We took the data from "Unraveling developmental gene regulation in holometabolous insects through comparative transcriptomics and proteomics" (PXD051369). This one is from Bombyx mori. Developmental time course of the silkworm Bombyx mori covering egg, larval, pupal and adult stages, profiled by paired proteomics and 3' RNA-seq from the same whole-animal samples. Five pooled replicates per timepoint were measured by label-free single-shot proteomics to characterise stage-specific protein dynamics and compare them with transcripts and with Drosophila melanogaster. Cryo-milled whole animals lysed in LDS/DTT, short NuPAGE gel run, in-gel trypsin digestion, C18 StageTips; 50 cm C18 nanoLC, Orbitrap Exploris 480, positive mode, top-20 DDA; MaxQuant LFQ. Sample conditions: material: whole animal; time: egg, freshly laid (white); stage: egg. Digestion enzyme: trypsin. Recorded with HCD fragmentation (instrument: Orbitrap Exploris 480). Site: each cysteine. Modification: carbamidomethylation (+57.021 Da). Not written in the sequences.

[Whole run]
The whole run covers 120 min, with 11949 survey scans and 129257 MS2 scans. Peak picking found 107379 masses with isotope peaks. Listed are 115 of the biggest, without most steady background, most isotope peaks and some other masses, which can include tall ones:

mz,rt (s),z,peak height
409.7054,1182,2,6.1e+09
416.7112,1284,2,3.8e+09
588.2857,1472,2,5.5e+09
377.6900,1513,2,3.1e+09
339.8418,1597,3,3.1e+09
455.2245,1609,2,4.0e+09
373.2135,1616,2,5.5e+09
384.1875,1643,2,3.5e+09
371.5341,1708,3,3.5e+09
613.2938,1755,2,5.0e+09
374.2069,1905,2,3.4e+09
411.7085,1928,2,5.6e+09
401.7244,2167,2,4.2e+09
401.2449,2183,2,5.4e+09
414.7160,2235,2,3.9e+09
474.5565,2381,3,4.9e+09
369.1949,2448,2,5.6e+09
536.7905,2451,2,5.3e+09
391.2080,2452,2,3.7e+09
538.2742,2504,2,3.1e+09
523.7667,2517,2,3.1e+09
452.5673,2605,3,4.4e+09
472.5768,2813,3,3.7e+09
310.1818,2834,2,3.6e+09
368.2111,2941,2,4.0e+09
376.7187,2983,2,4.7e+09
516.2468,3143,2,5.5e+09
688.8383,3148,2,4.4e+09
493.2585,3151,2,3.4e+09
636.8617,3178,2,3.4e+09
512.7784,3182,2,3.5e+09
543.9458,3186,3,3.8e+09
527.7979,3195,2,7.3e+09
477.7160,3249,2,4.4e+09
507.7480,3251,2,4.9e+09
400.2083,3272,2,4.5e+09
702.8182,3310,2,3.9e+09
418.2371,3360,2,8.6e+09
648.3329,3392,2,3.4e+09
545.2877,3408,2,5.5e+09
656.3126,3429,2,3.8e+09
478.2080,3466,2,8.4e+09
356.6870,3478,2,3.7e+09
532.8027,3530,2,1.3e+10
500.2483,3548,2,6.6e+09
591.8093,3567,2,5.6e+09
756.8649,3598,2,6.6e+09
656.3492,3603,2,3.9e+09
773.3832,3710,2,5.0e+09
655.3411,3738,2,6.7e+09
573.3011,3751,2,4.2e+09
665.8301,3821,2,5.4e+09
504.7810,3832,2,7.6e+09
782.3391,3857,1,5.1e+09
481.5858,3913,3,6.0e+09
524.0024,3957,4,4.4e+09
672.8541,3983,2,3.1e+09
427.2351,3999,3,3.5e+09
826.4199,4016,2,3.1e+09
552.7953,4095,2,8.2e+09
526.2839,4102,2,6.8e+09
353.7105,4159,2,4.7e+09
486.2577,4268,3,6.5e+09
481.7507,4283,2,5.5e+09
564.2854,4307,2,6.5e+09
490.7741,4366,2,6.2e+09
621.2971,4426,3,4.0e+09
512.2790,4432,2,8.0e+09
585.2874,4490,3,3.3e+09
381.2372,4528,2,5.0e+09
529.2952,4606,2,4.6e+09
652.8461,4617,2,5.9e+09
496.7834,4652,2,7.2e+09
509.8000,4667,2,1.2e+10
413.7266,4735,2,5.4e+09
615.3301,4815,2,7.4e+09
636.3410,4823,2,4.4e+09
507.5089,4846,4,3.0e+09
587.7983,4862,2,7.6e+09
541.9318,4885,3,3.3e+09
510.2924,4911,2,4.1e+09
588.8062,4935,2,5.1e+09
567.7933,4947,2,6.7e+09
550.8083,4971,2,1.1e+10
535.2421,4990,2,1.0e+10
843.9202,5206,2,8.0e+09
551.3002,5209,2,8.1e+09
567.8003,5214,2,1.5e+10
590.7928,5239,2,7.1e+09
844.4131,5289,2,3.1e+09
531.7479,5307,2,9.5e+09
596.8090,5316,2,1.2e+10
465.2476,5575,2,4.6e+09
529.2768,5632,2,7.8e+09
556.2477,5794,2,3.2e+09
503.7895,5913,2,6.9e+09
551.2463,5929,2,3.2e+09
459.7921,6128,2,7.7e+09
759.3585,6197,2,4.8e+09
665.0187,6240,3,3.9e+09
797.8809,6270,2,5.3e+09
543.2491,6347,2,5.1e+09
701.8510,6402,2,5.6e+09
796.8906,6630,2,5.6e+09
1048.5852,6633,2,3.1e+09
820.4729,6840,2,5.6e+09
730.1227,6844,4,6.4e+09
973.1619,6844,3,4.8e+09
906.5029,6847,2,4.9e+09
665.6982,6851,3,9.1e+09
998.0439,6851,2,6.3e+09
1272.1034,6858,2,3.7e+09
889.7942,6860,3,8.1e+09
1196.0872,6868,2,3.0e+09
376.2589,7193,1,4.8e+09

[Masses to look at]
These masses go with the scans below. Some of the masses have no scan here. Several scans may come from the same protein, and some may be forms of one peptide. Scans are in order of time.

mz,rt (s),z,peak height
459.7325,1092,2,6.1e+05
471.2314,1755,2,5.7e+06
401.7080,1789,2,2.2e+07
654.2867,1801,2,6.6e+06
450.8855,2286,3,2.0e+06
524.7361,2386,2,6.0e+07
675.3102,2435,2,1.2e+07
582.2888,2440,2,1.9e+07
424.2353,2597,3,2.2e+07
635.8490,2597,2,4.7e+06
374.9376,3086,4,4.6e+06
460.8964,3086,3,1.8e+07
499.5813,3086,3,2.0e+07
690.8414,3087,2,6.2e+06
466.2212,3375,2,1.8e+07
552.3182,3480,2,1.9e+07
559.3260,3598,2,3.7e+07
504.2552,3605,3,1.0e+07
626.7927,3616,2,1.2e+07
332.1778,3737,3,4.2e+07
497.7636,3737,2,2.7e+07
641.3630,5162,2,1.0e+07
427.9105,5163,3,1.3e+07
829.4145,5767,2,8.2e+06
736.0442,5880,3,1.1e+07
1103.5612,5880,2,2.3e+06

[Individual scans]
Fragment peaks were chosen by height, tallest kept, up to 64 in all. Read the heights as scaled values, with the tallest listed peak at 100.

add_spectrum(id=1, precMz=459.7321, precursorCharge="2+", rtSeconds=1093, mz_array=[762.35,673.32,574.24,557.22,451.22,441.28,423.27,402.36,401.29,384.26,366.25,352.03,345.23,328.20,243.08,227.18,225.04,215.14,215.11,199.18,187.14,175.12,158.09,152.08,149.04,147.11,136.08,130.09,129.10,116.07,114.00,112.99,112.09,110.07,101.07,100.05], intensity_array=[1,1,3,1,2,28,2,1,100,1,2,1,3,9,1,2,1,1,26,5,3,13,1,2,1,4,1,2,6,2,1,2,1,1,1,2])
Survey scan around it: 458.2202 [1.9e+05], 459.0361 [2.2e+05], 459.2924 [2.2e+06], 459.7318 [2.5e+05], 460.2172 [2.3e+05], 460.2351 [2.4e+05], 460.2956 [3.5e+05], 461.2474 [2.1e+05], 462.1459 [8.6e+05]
Fragment ions: 112.09 (Imm-R-NH3), 158.09 (y1-NH3), 175.12 (y1), 328.20 (y3-NH3), 345.23 (y3), 451.22 (p-NH3++), 557.22 (b5-NH3), 574.24 (b5), 762.35 (y7)
Putative peptide: RCAADVAR, 90%

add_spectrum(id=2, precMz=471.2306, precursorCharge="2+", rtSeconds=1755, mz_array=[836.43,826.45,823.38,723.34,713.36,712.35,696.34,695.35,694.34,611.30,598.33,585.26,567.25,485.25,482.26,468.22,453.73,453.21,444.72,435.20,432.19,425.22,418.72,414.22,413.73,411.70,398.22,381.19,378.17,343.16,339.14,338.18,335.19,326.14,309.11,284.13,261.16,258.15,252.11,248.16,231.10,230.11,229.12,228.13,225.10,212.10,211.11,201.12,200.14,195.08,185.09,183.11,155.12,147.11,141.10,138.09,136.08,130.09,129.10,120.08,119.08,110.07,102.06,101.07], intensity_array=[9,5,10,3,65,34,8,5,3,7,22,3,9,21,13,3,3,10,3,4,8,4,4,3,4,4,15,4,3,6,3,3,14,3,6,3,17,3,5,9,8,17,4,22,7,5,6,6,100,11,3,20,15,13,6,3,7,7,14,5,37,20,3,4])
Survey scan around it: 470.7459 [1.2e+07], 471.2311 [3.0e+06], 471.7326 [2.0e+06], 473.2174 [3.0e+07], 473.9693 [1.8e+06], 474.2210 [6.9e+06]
Fragment ions: 101.07 (Imm-Q), 102.06 (Imm-E), 120.08 (Imm-F), 129.10 (y1-H2O), 130.09 (y1-NH3), 147.11 (y1), 212.10 (b2-H2O), 230.11 (b2), 248.16 (y2), 335.19 (y3), 378.17 (int. TEF), 411.70 (y7-H2O++), 482.26 (y4), 611.30 (y5), 694.34 (y6-H2O), 712.35 (y6), 823.38 (y7-NH3)
Putative peptide: TQTEFSTK, 99%
Likely also present: NLDLSHNK, charge 2, m/z 470.75; its peaks: 228.13 (b2), 261.16 (y2), 343.16 (b3), 398.22 (y3), 485.25 (y4), 598.33 (y5), 713.36 (y6)

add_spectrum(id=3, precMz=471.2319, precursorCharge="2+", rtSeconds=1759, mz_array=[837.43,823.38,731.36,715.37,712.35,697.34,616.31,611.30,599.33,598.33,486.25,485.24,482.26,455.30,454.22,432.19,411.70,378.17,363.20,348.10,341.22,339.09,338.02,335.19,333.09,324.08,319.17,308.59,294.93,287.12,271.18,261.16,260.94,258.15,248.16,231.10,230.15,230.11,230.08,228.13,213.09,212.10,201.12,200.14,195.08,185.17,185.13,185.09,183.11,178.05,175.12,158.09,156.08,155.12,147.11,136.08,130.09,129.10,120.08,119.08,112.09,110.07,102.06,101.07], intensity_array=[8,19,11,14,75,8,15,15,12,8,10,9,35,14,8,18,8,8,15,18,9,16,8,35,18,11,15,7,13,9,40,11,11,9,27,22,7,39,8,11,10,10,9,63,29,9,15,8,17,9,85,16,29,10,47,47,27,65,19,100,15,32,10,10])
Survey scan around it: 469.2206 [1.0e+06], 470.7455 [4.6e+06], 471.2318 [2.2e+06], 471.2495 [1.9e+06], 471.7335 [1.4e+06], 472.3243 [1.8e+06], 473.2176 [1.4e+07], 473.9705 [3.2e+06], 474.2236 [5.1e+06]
Same precursor as scan 2 and at about the same time. The peaks in common include scan 2's b2, y1, y2, y3, y4, y5 and y6.
Fragment ions: 101.07 (Imm-Q), 102.06 (Imm-E), 120.08 (Imm-F), 129.10 (y1-H2O), 130.09 (y1-NH3), 147.11 (y1), 212.10 (b2-H2O), 213.09 (b2-NH3), 230.11 (b2), 230.15 (y2-H2O), 248.16 (y2), 335.19 (y3), 378.17 (int. TEF), 411.70 (y7-H2O++), 482.26 (y4), 611.30 (y5), 712.35 (y6), 823.38 (y7-NH3)
Putative peptide: TQTEFSTK, 99%

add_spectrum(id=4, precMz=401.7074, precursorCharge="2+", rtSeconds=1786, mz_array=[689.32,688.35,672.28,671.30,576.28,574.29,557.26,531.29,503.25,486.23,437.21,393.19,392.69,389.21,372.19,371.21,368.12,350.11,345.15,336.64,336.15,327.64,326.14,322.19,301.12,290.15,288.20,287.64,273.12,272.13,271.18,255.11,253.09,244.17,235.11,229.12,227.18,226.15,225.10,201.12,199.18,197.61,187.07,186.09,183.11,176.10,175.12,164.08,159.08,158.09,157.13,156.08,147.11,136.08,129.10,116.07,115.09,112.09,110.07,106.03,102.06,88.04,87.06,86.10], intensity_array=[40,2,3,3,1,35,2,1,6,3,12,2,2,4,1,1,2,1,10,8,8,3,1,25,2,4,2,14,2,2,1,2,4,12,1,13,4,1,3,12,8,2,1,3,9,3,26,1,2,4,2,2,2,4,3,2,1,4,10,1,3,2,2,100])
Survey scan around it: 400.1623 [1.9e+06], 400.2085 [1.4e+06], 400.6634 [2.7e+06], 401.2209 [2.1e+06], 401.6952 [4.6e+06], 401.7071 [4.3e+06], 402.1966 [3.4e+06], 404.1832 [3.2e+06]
Fragment ions: 86.10 (Imm-L/I), 87.06 (Imm-N), 88.04 (Imm-D), 112.09 (Imm-R-NH3), 158.09 (y1-NH3), 159.08 (int. DA-CO), 175.12 (y1), 186.09 (int. AN), 187.07 (int. DA), 201.12 (a2), 229.12 (b2), 272.13 (y2-H2O), 273.12 (y2-NH3), 290.15 (y2), 301.12 (int. DAN), 371.21 (y3-H2O), 372.19 (y3-NH3), 389.21 (y3), 393.19 (p-NH3++), 486.23 (y4-NH3), 503.25 (y4), 557.26 (y5-NH3), 574.29 (y5), 672.28 (y6-NH3), 689.32 (y6)
Putative peptide: LDANVDR, 98%

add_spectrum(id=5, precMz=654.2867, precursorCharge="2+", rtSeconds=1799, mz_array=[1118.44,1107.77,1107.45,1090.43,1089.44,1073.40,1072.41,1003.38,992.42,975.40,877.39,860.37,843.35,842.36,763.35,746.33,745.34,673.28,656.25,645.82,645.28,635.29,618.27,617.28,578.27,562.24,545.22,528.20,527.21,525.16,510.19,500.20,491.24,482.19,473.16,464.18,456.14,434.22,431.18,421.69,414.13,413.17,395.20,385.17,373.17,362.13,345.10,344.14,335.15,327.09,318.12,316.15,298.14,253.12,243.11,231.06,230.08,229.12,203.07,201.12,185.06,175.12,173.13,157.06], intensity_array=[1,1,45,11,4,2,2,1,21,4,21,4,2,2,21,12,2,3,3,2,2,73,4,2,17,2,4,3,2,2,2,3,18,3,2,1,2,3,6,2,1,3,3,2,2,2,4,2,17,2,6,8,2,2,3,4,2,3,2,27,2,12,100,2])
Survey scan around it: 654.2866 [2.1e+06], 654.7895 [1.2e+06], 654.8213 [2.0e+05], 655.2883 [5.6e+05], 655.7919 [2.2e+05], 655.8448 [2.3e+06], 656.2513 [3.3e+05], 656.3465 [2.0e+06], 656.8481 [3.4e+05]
Fragment ions: 173.13 (a2), 175.12 (y1), 201.12 (b2), 203.07 (int. DD-CO), 229.12 (int. LD), 230.08 (int. DN), 231.06 (int. DD), 243.11 (int. NQ), 298.14 (b3-H2O), 316.15 (b3), 318.12 (y2-NH3), 335.15 (y2), 344.14 (int. LDD), 345.10 (int. DDN), 373.17 (y7-H2O++), 413.17 (b4-H2O), 431.18 (b4), 434.22 (y3), 473.16 (int. DDNQ), 491.24 (y4), 527.21 (b5-H2O), 528.20 (b5-NH3), 545.22 (b5), 578.27 (y5), 617.28 (y6-H2O), 618.27 (y6-NH3), 635.29 (y6), 645.28 (p-H2O++), 656.25 (b6-NH3), 673.28 (b6), 745.34 (y7-H2O), 746.33 (y7-NH3), 763.35 (y7), 860.37 (y8-NH3), 877.39 (y8), 975.40 (y9-NH3), 992.42 (y9), 1089.44 (y10-H2O), 1090.43 (y10-NH3), 1107.45 (y10)
Putative peptide: SLDDNQGSGVCR, 99%

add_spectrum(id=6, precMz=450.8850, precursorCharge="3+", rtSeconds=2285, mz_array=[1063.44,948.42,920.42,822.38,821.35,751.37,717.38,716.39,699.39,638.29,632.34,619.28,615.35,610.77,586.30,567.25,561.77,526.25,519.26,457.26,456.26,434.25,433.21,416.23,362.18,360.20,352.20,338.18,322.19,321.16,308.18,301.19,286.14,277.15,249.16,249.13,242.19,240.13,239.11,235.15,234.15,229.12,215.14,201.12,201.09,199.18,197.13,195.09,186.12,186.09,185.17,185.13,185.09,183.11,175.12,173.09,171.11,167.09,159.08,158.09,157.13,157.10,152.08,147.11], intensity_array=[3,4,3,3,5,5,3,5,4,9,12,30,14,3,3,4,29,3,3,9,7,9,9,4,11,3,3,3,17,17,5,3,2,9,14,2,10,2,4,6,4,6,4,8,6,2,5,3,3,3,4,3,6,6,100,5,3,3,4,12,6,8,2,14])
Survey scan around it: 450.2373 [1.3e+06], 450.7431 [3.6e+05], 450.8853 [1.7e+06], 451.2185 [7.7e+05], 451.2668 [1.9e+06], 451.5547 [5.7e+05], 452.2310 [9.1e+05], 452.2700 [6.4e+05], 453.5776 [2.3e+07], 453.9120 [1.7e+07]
Fragment ions: 158.09 (y1-NH3), 175.12 (y1), 186.09 (int. AN), 201.12 (a2), 229.12 (b2), 362.18 (y5++), 526.25 (y8++), 561.77 (y9++), 567.25 (y4), 610.77 (y10-NH3++), 619.28 (y10++), 821.35 (y6-NH3), 920.42 (y7-NH3)
Putative peptide: LDANVDRYNDR, 99%

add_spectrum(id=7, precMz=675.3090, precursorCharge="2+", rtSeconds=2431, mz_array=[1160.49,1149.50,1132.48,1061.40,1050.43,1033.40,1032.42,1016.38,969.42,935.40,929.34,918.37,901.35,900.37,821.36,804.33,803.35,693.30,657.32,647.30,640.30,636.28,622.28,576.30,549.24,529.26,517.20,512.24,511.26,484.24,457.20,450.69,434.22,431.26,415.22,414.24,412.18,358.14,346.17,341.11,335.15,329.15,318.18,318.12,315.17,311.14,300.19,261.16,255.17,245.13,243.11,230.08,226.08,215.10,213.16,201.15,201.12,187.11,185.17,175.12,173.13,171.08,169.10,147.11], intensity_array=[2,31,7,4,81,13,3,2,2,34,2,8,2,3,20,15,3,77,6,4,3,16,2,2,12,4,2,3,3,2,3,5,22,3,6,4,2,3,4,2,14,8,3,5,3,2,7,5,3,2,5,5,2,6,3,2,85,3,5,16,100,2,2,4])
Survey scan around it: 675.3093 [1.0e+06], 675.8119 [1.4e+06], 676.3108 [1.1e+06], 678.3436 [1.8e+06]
Fragment ions: 173.13 (a2), 175.12 (y1), 185.17 (int. LV-CO), 187.11 (int. VD-CO), 201.12 (b2), 213.16 (int. LV), 215.10 (int. VD), 230.08 (int. DN), 243.11 (int. NQ), 300.19 (b3), 318.12 (y2-NH3), 329.15 (int. VDN), 335.15 (y2), 358.14 (int. DNQ), 415.22 (b4), 434.22 (y3), 457.20 (int. VDNQ), 511.26 (b5-H2O), 512.24 (b5-NH3), 517.20 (y9-NH3++), 529.26 (b5), 549.24 (y4), 636.28 (y5), 640.30 (b6-NH3), 657.32 (b6), 693.30 (y6), 803.35 (y7-H2O), 804.33 (y7-NH3), 821.36 (y7), 918.37 (y8-NH3), 935.40 (y8), 1032.42 (y9-H2O), 1033.40 (y9-NH3), 1050.43 (y9), 1149.50 (y10)
Putative peptide: SLVDNQGSDVCR, 99%

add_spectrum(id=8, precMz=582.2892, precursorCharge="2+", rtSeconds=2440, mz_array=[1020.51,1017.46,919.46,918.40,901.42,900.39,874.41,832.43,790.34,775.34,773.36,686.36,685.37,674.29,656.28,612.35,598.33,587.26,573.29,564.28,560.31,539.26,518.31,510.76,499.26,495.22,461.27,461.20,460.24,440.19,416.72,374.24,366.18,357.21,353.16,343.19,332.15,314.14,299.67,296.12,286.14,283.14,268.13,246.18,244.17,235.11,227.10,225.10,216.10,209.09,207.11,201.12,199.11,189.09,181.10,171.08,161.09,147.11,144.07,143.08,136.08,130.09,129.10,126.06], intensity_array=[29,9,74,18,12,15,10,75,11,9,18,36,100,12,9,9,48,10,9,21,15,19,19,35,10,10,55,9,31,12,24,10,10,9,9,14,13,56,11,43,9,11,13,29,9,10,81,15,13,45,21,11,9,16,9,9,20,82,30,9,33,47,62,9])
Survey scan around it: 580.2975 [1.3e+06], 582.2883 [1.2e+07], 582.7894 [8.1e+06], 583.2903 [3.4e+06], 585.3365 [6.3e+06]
Fragment ions: 129.10 (y1-H2O), 130.09 (y1-NH3), 144.07 (b1), 147.11 (y1), 161.09 (int. TS-CO), 171.08 (int. TS-H2O), 189.09 (int. TS), 207.11 (int. SF-CO), 216.10 (int. SQ), 225.10 (int. SH), 227.10 (b2-H2O), 235.11 (int. SF), 246.18 (y2), 299.67 (y5++), 314.14 (b3-H2O), 332.15 (b3), 343.19 (y6++), 353.16 (int. HSQ), 357.21 (y3-NH3), 374.24 (y3), 416.72 (y7++), 440.19 (int. SHSQ), 460.24 (y8++), 461.20 (b4-H2O), 461.27 (y4), 510.76 (y9++), 573.29 (p-H2O++), 598.33 (y5), 685.37 (y6), 790.34 (b7), 832.43 (y7), 900.39 (b8-H2O), 918.40 (b8), 919.46 (y8), 1017.46 (b9), 1020.51 (y9)
Putative peptide: (+42.01)-TTSFSHSQVK, 99%

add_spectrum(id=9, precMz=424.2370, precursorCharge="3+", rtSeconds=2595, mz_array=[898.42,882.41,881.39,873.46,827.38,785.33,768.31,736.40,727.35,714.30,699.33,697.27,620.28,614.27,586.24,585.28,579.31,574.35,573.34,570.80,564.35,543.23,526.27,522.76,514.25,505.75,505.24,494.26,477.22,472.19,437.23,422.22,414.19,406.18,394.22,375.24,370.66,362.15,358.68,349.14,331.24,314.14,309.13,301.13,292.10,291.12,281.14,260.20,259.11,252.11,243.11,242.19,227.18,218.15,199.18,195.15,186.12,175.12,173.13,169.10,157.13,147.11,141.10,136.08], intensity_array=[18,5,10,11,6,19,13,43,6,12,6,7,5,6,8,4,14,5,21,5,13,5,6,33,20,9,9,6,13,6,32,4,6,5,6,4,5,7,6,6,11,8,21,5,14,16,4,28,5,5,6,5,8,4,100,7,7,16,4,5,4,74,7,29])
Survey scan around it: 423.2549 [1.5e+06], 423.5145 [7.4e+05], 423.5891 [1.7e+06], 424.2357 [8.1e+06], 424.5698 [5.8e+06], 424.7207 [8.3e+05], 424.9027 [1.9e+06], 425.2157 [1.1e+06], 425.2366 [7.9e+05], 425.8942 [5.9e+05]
Fragment ions: 136.08 (Imm-Y), 147.11 (y1), 199.18 (a2), 227.18 (b2), 242.19 (y2-H2O), 243.11 (int. NQ), 252.11 (int. NH), 260.20 (y2), 301.13 (int. HY), 309.13 (int. GNH), 314.14 (int. NQA), 331.24 (y3), 422.22 (int. IGNH), 437.23 (y7++), 494.26 (y8++), 514.25 (y9-NH3++), 522.76 (y9++), 543.23 (int. HYNQ), 570.80 (y10-NH3++), 573.34 (y5), 579.31 (y10++), 736.40 (y6), 873.46 (y7)
Putative peptide: LIGNHYNQALK, 99%

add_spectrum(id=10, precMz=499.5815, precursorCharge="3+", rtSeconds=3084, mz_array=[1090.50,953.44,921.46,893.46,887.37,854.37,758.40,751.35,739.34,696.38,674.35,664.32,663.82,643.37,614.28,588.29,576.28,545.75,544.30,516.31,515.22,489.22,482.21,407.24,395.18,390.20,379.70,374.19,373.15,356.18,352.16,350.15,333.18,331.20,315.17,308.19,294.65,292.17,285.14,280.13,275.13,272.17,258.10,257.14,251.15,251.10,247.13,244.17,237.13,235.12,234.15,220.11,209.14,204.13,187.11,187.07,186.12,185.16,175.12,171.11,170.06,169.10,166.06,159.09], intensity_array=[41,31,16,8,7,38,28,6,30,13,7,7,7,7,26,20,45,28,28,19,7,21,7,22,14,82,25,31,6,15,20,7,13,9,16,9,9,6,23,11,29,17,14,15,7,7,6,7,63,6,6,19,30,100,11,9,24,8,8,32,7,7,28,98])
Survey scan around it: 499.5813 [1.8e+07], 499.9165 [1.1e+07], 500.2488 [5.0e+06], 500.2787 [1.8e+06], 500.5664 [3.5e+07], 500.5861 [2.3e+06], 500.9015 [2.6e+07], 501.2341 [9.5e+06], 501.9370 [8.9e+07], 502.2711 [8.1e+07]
Fragment ions: 159.09 (Imm-W), 171.11 (b2), 186.12 (y2-H2O), 187.07 (int. GE), 187.11 (y2-NH3), 204.13 (y2), 209.14 (int. VH-CO), 237.13 (int. VH), 247.13 (int. HH-CO), 275.13 (int. HH), 280.13 (y5-NH3++), 315.17 (y3-H2O), 333.18 (y3), 350.15 (int. YW), 352.16 (int. HVD), 373.15 (int. WGE), 374.19 (int. VHH), 379.70 (b7++), 390.20 (y4), 489.22 (int. HHVD), 515.22 (int. HVDY), 516.31 (a5), 544.30 (b5), 545.75 (y9++), 576.28 (y5), 614.28 (y10++), 643.37 (b6), 663.82 (y11++), 664.32 (y11++ isotope), 739.34 (y6), 758.40 (b7), 854.37 (y7), 893.46 (a8), 921.46 (b8), 953.44 (y8), 1090.50 (y9)
Putative peptide: GLVHHVDYWGEGK, 99%

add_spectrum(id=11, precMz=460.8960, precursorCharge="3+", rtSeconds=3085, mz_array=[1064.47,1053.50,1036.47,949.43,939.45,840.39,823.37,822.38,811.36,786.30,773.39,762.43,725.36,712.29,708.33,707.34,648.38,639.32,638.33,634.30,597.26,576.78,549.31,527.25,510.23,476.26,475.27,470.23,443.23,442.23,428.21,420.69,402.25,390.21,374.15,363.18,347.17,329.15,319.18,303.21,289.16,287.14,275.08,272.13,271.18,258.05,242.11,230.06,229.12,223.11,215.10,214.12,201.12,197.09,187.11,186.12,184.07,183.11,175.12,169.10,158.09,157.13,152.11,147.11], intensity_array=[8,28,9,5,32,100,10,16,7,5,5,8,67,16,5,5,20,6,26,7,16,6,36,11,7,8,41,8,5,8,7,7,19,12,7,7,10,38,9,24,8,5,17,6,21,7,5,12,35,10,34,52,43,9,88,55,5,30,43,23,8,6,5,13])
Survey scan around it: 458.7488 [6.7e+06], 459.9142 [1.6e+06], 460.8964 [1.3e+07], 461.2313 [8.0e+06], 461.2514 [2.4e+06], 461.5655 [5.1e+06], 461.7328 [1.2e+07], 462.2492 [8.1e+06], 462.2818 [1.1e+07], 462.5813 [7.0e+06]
Fragment ions: 147.11 (y1), 152.11 (y2++), 186.12 (int. VN-CO), 187.11 (int. DV-CO), 201.12 (a2), 214.12 (int. VN), 215.10 (int. DV), 229.12 (b2), 272.13 (int. DR), 303.21 (y2), 329.15 (int. DVN), 363.18 (y6++), 420.69 (y7++), 428.21 (int. DVNV), 442.23 (b4), 470.23 (y8++), 475.27 (y4), 527.25 (y9++), 576.78 (y10++), 634.30 (y11++), 638.33 (y5), 707.34 (y6-H2O), 708.33 (y6-NH3), 725.36 (y6), 822.38 (y7-H2O), 823.37 (y7-NH3), 840.39 (y7), 939.45 (y8), 1036.47 (y9-NH3), 1053.50 (y9)
Putative peptide: LDVNVDSYGDRK, 99%
Likely also present: CNVFINR, charge 2, m/z 461.73; its peaks: 175.12 (y1), 275.08 (b2), 289.16 (y2), 374.15 (b3), 402.25 (y3), 549.31 (y4), 648.38 (y5), 762.43 (y6)

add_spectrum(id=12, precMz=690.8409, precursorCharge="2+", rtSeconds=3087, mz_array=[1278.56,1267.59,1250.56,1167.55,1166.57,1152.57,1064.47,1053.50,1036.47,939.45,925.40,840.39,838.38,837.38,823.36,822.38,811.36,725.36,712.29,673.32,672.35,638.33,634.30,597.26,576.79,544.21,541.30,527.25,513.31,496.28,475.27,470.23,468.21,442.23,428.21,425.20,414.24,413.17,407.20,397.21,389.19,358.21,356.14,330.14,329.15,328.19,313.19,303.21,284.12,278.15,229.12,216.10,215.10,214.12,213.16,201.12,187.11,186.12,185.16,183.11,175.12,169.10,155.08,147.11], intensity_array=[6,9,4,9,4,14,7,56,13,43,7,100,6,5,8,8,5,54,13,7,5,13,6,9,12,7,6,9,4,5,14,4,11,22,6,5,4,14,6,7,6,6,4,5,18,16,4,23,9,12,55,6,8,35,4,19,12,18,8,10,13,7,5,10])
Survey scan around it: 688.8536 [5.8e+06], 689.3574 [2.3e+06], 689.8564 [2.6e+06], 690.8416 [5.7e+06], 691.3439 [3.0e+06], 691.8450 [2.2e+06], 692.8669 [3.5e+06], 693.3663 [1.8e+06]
The same neutral mass as scan 11, in a different charge state and at about the same time. Recurring here: that scan's y6, y7, y8, y8++, y9, y9++, y10++ and y11++.
Fragment ions: 147.11 (y1), 186.12 (int. VN-CO), 187.11 (int. DV-CO), 201.12 (a2), 214.12 (int. VN), 215.10 (int. DV), 229.12 (b2), 303.21 (y2), 313.19 (int. VNV), 328.19 (b3), 329.15 (int. DVN), 414.24 (a4), 425.20 (b4-NH3), 428.21 (int. DVNV), 442.23 (b4), 470.23 (y8++), 475.27 (y4), 527.25 (y9++), 541.30 (b5), 576.79 (y10++), 634.30 (y11++), 638.33 (y5), 725.36 (y6), 822.38 (y7-H2O), 823.36 (y7-NH3), 840.39 (y7), 939.45 (y8), 1036.47 (y9-NH3), 1053.50 (y9), 1152.57 (y10), 1250.56 (y11-NH3), 1267.59 (y11)
Putative peptide: LDVNVDSYGDRK, 99%

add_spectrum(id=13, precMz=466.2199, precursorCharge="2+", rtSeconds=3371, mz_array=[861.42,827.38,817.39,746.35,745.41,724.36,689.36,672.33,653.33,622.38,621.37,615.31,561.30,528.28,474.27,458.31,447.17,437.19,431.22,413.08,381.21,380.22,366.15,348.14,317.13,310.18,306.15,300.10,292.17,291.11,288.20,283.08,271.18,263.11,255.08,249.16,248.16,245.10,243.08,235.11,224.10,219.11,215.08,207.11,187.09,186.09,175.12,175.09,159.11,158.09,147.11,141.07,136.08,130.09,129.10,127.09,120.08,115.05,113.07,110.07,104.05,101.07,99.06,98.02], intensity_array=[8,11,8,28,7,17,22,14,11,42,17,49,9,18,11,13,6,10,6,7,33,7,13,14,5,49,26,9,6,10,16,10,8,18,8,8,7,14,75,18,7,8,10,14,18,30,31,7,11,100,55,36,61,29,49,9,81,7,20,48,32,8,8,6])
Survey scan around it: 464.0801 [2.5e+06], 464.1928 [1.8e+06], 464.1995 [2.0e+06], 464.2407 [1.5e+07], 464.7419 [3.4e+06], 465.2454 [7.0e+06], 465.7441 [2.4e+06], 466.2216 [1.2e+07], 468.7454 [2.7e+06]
Fragment ions: 104.05 (Imm-M), 120.08 (Imm-F), 129.10 (y1-H2O), 130.09 (y1-NH3), 136.08 (Imm-Y), 147.11 (y1), 158.09 (a2), 186.09 (b2), 207.11 (int. SF-CO), 219.11 (int. FA), 235.11 (int. SF), 292.17 (y2-H2O), 300.10 (b3-NH3), 306.15 (int. SFA), 310.18 (y2), 317.13 (b3), 348.14 (int. MSF-H2O), 366.15 (int. MSF), 381.21 (y3), 437.19 (int. AMSF), 528.28 (y4), 615.31 (y5), 746.35 (y6), 817.39 (y7)
Putative peptide: NAMSFAYK, 99%

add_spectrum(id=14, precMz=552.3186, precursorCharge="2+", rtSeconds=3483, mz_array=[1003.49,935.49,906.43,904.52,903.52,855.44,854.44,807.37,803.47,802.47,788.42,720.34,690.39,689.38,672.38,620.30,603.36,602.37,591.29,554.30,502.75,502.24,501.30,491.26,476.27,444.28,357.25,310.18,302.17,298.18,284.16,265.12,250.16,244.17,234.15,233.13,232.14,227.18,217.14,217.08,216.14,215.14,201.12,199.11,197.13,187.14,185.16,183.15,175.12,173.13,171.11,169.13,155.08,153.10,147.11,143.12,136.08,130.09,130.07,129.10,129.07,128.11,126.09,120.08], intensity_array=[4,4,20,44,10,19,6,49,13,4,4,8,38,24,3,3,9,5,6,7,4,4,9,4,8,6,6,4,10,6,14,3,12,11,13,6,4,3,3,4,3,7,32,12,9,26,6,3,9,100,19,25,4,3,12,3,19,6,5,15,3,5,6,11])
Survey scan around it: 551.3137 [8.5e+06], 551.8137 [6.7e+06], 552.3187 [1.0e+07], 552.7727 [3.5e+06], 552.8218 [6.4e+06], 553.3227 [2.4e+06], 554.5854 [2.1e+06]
Fragment ions: 129.10 (y1-H2O), 130.09 (y1-NH3), 147.11 (y1), 173.13 (a2), 201.12 (b2), 234.15 (y2), 284.16 (b3-H2O), 302.17 (b3), 444.28 (y4), 501.30 (y5), 689.38 (y7), 802.47 (y8), 903.52 (y9)
Putative peptide: TVTISTGPISK, 99%
Likely also present: TPVSEDMLGR, charge 2, m/z 552.77; its peaks: 175.12 (y1), 199.11 (b2), 232.14 (y2), 298.18 (b3), 476.27 (y4), 591.29 (y5), 720.34 (y6), 807.37 (y7), 906.43 (y8), 1003.49 (y9)

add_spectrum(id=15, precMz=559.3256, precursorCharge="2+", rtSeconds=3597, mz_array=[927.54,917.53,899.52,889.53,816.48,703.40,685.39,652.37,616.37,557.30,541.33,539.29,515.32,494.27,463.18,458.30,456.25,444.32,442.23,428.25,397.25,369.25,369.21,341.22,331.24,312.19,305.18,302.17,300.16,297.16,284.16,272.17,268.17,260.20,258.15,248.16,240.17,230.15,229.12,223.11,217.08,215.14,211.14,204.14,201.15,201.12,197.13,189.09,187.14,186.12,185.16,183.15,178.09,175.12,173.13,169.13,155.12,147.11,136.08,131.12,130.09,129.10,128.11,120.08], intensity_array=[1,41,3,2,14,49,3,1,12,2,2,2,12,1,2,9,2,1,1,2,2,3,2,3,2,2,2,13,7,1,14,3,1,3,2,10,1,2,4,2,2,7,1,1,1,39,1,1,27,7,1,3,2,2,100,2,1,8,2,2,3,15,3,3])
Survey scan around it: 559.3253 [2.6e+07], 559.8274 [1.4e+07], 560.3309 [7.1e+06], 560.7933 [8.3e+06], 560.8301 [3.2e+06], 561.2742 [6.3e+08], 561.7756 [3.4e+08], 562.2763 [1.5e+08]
Fragment ions: 129.10 (y1-H2O), 130.09 (y1-NH3), 147.11 (y1), 173.13 (a2), 183.15 (int. PI-CO), 187.14 (int. TI-CO), 189.09 (int. ST), 197.13 (int. TI-H2O), 201.12 (b2), 211.14 (int. PI), 215.14 (int. TI), 230.15 (y2-H2O), 248.16 (y2), 268.17 (int. GPI), 284.16 (b3-H2O), 302.17 (b3), 312.19 (int. PIT), 397.25 (b4-H2O), 458.30 (y4), 515.32 (y5), 616.37 (y6), 685.39 (y7-H2O), 703.40 (y7), 816.48 (y8), 899.52 (y9-H2O), 917.53 (y9)
Putative peptide: TVTISTGPITK, 99%

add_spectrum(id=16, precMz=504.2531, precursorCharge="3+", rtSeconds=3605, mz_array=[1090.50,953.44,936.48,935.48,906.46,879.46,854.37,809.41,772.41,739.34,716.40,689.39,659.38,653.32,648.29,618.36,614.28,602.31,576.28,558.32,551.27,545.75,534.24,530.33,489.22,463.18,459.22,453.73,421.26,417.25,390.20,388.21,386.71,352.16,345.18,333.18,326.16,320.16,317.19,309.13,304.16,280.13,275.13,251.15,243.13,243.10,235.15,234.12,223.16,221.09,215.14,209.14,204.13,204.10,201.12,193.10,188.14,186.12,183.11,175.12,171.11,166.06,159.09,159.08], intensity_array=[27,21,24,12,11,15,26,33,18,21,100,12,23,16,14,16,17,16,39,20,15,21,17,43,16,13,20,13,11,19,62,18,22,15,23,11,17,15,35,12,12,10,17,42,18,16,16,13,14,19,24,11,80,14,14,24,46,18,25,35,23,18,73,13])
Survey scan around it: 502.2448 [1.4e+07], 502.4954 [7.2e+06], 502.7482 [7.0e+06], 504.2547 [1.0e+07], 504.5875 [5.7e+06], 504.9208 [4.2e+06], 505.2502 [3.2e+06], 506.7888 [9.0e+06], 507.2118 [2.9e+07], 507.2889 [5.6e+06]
Fragment ions: 159.09 (Imm-W), 171.11 (b2), 186.12 (y2-H2O), 204.13 (y2), 280.13 (y5-NH3++), 333.18 (y3), 352.16 (int. HVD), 386.71 (b7++), 388.21 (int. LHH), 390.20 (y4), 421.26 (b4), 489.22 (int. HHVD), 545.75 (y9++), 558.32 (b5), 576.28 (y5), 614.28 (y10++), 739.34 (y6), 772.41 (b7), 854.37 (y7), 935.48 (b8), 953.44 (y8), 1090.50 (y9)
Putative peptide: GLLHHVDYWGEGK, 99%
Likely also present: AGYGELIER, charge 2, m/z 504.26; its peaks: 175.12 (y1), 304.16 (y2), 417.25 (y3), 530.33 (y4), 659.38 (y5), 716.40 (y6), 879.46 (y7), 936.48 (y8)

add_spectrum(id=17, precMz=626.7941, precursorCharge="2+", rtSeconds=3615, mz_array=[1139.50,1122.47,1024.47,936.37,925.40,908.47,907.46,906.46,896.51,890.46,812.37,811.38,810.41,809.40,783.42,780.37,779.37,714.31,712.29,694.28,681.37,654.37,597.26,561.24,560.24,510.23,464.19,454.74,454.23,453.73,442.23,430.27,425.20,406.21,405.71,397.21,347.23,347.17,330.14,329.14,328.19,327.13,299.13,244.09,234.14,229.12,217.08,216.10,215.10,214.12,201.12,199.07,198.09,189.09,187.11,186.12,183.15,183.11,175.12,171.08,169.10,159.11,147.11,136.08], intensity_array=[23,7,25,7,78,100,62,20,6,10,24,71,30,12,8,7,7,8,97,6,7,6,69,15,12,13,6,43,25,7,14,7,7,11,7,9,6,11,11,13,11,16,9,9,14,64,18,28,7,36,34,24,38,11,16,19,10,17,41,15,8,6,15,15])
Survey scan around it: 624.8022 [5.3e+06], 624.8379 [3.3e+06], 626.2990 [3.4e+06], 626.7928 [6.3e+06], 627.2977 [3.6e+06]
Relative to scan 11, this peptide measures about 128.09 Da lighter. Recurring here: scan 11's b2 and b4. Moved by the same mass, divided by the ion's charge: scan 11's y2 to 175.12 (y1 here), y4 to 347.17 (y3 here), y5 to 510.23 (y4 here), y6 to 597.26 (y5 here), y6++ to 299.13 (y5++ here).
Fragment ions: 136.08 (Imm-Y), 175.12 (y1), 201.12 (a2), 229.12 (b2), 299.13 (y5++), 328.19 (b3), 329.14 (int. DVN), 330.14 (y3-NH3), 347.17 (y3), 425.20 (b4-NH3), 442.23 (b4), 510.23 (y4), 597.26 (y5), 694.28 (y6-H2O), 712.29 (y6), 925.40 (y8), 1024.47 (y9), 1122.47 (y10-NH3), 1139.50 (y10)
Putative peptide: LDVNVDSYGDR, 99%

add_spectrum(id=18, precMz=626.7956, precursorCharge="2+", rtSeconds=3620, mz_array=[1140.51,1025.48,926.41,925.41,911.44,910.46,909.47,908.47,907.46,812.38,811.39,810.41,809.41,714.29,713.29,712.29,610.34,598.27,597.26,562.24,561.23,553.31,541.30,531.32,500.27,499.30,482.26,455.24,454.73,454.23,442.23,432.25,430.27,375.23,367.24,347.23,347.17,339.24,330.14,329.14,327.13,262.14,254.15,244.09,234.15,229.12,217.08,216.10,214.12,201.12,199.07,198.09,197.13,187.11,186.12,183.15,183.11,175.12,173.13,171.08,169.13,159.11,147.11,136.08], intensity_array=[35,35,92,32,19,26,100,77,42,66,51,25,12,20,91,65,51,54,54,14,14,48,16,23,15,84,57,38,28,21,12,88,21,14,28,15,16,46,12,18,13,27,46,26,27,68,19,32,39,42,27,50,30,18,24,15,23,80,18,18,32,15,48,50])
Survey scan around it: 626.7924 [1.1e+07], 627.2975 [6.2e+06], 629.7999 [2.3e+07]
Same precursor as scan 17 and at about the same time. The peaks in common include that scan's b2, b4, y1, y3, y5, y6 and y8.
Fragment ions: 136.08 (Imm-Y), 175.12 (y1), 201.12 (a2), 229.12 (b2), 330.14 (y3-NH3), 347.17 (y3), 442.23 (b4), 541.30 (b5), 597.26 (y5), 712.29 (y6), 925.41 (y8)
Putative peptide: LDVNVDSYGDR, 99%

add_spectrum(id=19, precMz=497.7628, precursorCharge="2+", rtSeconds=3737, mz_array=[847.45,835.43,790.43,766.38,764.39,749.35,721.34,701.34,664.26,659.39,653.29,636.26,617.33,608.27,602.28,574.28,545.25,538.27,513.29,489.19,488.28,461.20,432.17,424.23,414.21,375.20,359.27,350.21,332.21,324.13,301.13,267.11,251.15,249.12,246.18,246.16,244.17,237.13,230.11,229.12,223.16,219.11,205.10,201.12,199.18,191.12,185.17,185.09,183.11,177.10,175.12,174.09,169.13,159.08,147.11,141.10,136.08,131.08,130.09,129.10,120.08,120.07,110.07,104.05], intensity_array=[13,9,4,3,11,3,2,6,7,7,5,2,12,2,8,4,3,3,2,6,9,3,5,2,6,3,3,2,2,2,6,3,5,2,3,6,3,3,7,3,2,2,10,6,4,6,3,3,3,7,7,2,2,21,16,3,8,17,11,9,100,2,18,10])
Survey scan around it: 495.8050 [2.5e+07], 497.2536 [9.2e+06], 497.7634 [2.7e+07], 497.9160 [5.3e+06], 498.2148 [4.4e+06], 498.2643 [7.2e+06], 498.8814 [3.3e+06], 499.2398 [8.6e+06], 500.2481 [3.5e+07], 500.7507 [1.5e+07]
Fragment ions: 104.05 (Imm-M), 110.07 (Imm-H), 120.08 (Imm-F), 129.10 (y1-H2O), 130.09 (y1-NH3), 136.08 (Imm-Y), 147.11 (y1), 177.10 (a2), 205.10 (b2), 223.16 (int. HL-CO), 246.18 (y2), 251.15 (int. HL), 301.13 (int. YH), 359.27 (y3), 414.21 (int. YHL), 424.23 (y7++), 432.17 (int. MYH), 489.19 (int. GMYH), 513.29 (int. YHLV), 545.25 (int. MYHL), 608.27 (a5), 636.26 (b5), 659.39 (y5), 749.35 (b6), 790.43 (y6), 847.45 (y7)
Putative peptide: FGMYHLVK, 98%

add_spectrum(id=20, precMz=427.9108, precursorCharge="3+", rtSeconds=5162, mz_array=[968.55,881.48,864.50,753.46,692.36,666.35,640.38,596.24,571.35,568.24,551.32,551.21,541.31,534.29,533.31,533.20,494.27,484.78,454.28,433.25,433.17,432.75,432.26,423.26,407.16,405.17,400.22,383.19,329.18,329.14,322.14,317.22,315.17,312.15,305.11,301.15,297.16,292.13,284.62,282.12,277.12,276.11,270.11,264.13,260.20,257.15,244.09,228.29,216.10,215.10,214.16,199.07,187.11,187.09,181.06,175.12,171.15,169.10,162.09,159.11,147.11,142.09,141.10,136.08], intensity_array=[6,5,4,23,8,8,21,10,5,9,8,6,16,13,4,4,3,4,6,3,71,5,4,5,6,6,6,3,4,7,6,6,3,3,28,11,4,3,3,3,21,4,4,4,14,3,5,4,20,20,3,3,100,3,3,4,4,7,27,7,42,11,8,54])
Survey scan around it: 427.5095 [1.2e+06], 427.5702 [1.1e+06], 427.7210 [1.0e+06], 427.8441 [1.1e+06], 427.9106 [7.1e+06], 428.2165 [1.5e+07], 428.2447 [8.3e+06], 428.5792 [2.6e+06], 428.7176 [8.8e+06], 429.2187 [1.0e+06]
Fragment ions: 147.11 (y1), 159.11 (y3++), 187.11 (a2), 215.10 (b2), 260.20 (y2), 282.12 (int. SHG), 297.16 (int. VSQ-H2O), 315.17 (int. VSQ), 317.22 (y3), 329.18 (int. SQL), 383.19 (b4-H2O), 432.26 (y8-H2O++), 432.75 (y8-NH3++), 454.28 (y4), 484.78 (y9++), 541.31 (y5), 640.38 (y6), 753.46 (y7), 864.50 (y8-NH3), 968.55 (y9)
Putative peptide: DVVSQLVSHGIK, 99%

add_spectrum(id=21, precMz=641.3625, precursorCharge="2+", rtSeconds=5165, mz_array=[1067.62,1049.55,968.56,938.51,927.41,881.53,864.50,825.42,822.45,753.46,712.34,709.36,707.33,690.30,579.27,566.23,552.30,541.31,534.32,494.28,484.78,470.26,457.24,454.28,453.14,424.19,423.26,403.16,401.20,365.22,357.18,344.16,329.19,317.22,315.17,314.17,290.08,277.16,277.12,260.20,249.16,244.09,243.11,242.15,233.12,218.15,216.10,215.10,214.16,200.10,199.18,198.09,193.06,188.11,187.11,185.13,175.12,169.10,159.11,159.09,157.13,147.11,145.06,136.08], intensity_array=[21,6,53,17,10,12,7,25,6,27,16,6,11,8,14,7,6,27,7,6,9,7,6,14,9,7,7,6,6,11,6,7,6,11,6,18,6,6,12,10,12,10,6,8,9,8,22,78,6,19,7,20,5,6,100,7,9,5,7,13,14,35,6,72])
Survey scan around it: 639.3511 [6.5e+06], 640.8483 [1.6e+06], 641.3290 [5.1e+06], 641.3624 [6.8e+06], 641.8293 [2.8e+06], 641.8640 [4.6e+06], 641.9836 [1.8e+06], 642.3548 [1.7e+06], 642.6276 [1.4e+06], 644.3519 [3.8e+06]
The same neutral mass as scan 20, in a different charge state and at about the same time. Recurring here: that scan's y1, y2, y3, y4, y5, y7, y9 and y9++.
Fragment ions: 147.11 (y1), 187.11 (a2), 214.16 (int. QL-CO), 215.10 (b2), 242.15 (int. QL), 260.20 (y2), 314.17 (b3), 317.22 (y3), 401.20 (b4), 454.28 (y4), 484.78 (y9++), 534.32 (y10++), 541.31 (y5), 753.46 (y7), 864.50 (y8-NH3), 881.53 (y8), 968.56 (y9), 1067.62 (y10)
Putative peptide: DVVSQLVSHGIK, 99%
Likely also present: GSAQIICEYLK, charge 2, m/z 641.33; its peaks: 145.06 (b2), 216.10 (b3), 344.16 (b4), 423.26 (y3), 457.24 (b5), 552.30 (y4), 712.34 (y5), 825.42 (y6), 938.51 (y7)

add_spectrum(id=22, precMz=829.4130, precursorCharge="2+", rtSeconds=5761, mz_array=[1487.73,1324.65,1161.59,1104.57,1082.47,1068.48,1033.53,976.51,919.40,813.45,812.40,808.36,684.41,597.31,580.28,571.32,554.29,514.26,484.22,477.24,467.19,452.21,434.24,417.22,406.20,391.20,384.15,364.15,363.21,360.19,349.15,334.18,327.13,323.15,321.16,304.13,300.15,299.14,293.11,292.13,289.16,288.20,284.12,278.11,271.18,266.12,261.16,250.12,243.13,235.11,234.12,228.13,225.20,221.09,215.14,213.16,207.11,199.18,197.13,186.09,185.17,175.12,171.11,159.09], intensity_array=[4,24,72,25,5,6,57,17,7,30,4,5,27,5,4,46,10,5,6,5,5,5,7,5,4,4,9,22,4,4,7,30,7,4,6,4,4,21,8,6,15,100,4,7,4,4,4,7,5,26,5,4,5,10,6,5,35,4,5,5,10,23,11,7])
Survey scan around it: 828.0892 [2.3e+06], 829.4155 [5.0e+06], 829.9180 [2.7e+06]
Fragment ions: 171.11 (b2), 175.12 (y1), 186.09 (int. GAG), 215.14 (int. EL-CO), 221.09 (int. YG), 243.13 (int. EL), 271.18 (y2-NH3), 284.12 (int. PAD), 288.20 (y2), 292.13 (int. YGA), 293.11 (int. YE), 299.14 (int. YY-CO), 327.13 (int. YY), 334.18 (b3), 349.15 (int. YGAG), 384.15 (int. YYG), 406.20 (int. YEL), 554.29 (y5-NH3), 571.32 (y5), 684.41 (y6), 813.45 (y7), 976.51 (y8), 1033.53 (y9), 1104.57 (y10), 1161.59 (y11), 1324.65 (y12), 1487.73 (y13)
Putative peptide: GLYYGAGYELPADLR, 99%

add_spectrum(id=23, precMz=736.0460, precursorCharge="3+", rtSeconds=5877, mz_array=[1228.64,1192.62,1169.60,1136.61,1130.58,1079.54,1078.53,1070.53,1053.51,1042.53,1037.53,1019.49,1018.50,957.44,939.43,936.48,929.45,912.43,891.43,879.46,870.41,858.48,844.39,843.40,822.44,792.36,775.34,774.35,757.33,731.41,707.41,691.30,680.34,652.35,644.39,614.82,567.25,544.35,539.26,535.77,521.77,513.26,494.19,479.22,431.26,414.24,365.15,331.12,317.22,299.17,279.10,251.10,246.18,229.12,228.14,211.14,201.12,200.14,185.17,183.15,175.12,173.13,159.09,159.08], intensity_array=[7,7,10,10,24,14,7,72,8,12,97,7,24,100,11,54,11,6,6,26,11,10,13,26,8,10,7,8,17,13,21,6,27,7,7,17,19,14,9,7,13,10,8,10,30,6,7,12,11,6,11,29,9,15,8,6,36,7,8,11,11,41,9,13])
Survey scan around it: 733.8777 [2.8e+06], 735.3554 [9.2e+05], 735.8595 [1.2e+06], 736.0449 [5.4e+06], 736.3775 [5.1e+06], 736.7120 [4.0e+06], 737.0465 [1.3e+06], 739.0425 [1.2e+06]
Fragment ions: 159.08 (int. TG), 173.13 (a2), 200.14 (int. IN-CO), 201.12 (b2), 228.14 (int. IN), 246.18 (y2), 251.10 (int. DY-CO), 279.10 (int. DY), 299.17 (int. INA), 317.22 (y3), 331.12 (int. TGGD), 414.24 (y4-NH3), 431.26 (y4), 535.77 (b9++), 539.26 (a5), 544.35 (y5), 567.25 (b5), 652.35 (a6), 680.34 (b6), 707.41 (y6), 822.44 (y7), 843.40 (b7), 879.46 (y8), 929.45 (a8), 936.48 (y9), 939.43 (b8-H2O), 957.44 (b8), 1037.53 (y10), 1042.53 (a9), 1053.51 (b9-NH3), 1070.53 (b9), 1136.61 (y11), 1169.60 (b10)
Putative peptide: SINDHLYNLVTGGDYINAVK, 99%

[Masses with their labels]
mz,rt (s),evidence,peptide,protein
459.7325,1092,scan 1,RCAADVAR,30K protein 13 (Q2PQU4)
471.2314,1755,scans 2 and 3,TQTEFSTK,30K protein 13 (Q2PQU4)
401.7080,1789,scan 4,LDANVDR,30K protein 13 (Q2PQU4)
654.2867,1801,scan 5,SLDDNQGSGVCR,30K protein 13 (Q2PQU4)
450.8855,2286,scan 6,LDANVDRYNDR,a variant or close relative of 30K protein 13 (Q2PQU4)
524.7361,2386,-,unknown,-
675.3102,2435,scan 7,SLVDNQGSDVCR,a variant or close relative of 30K protein 13 (Q2PQU4)
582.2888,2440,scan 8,(+42.01)-TTSFSHSQVK,30K protein 13 (Q2PQU4)
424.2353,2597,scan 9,LIGNHYNQALK,30K protein 13 (Q2PQU4)
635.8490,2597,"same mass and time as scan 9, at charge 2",LIGNHYNQALK,30K protein 13 (Q2PQU4)
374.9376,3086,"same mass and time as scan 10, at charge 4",GLVHHVDYWGEGK,30K protein 13 (Q2PQU4)
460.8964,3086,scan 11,LDVNVDSYGDRK,a variant or close relative of 30K protein 13 (Q2PQU4)
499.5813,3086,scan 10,GLVHHVDYWGEGK,30K protein 13 (Q2PQU4)
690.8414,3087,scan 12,LDVNVDSYGDRK,a variant or close relative of 30K protein 13 (Q2PQU4)
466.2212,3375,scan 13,NAMSFAYK,30K protein 13 (Q2PQU4)
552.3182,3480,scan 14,TVTISTGPISK,30K protein 13 (Q2PQU4)
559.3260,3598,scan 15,TVTISTGPITK,a variant or close relative of 30K protein 13 (Q2PQU4)
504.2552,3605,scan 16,GLLHHVDYWGEGK,a variant or close relative of 30K protein 13 (Q2PQU4)
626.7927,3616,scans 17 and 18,LDVNVDSYGDR,a variant or close relative of 30K protein 13 (Q2PQU4)
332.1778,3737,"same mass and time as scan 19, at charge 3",FGMYHLVK,30K protein 13 (Q2PQU4)
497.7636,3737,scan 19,FGMYHLVK,30K protein 13 (Q2PQU4)
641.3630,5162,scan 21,DVVSQLVSHGIK,a variant or close relative of 30K protein 13 (Q2PQU4)
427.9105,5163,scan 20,DVVSQLVSHGIK,a variant or close relative of 30K protein 13 (Q2PQU4)
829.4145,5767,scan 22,GLYYGAGYELPADLR,a variant or close relative of 30K protein 13 (Q2PQU4)
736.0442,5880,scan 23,SINDHLYNLVTGGDYINAVK,30K protein 13 (Q2PQU4)
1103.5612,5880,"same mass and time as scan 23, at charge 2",SINDHLYNLVTGGDYINAVK,30K protein 13 (Q2PQU4)

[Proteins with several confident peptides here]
- Scans 1, 2, 3, 4, 5, 6, 7, 8, 9, 10, 11, 12, 13, 14, 15, 16, 17, 18, 19, 20, 21, 22 and 23: 19 peptides of 30K protein 13 (692790, Q2PQU4) or of its close relatives.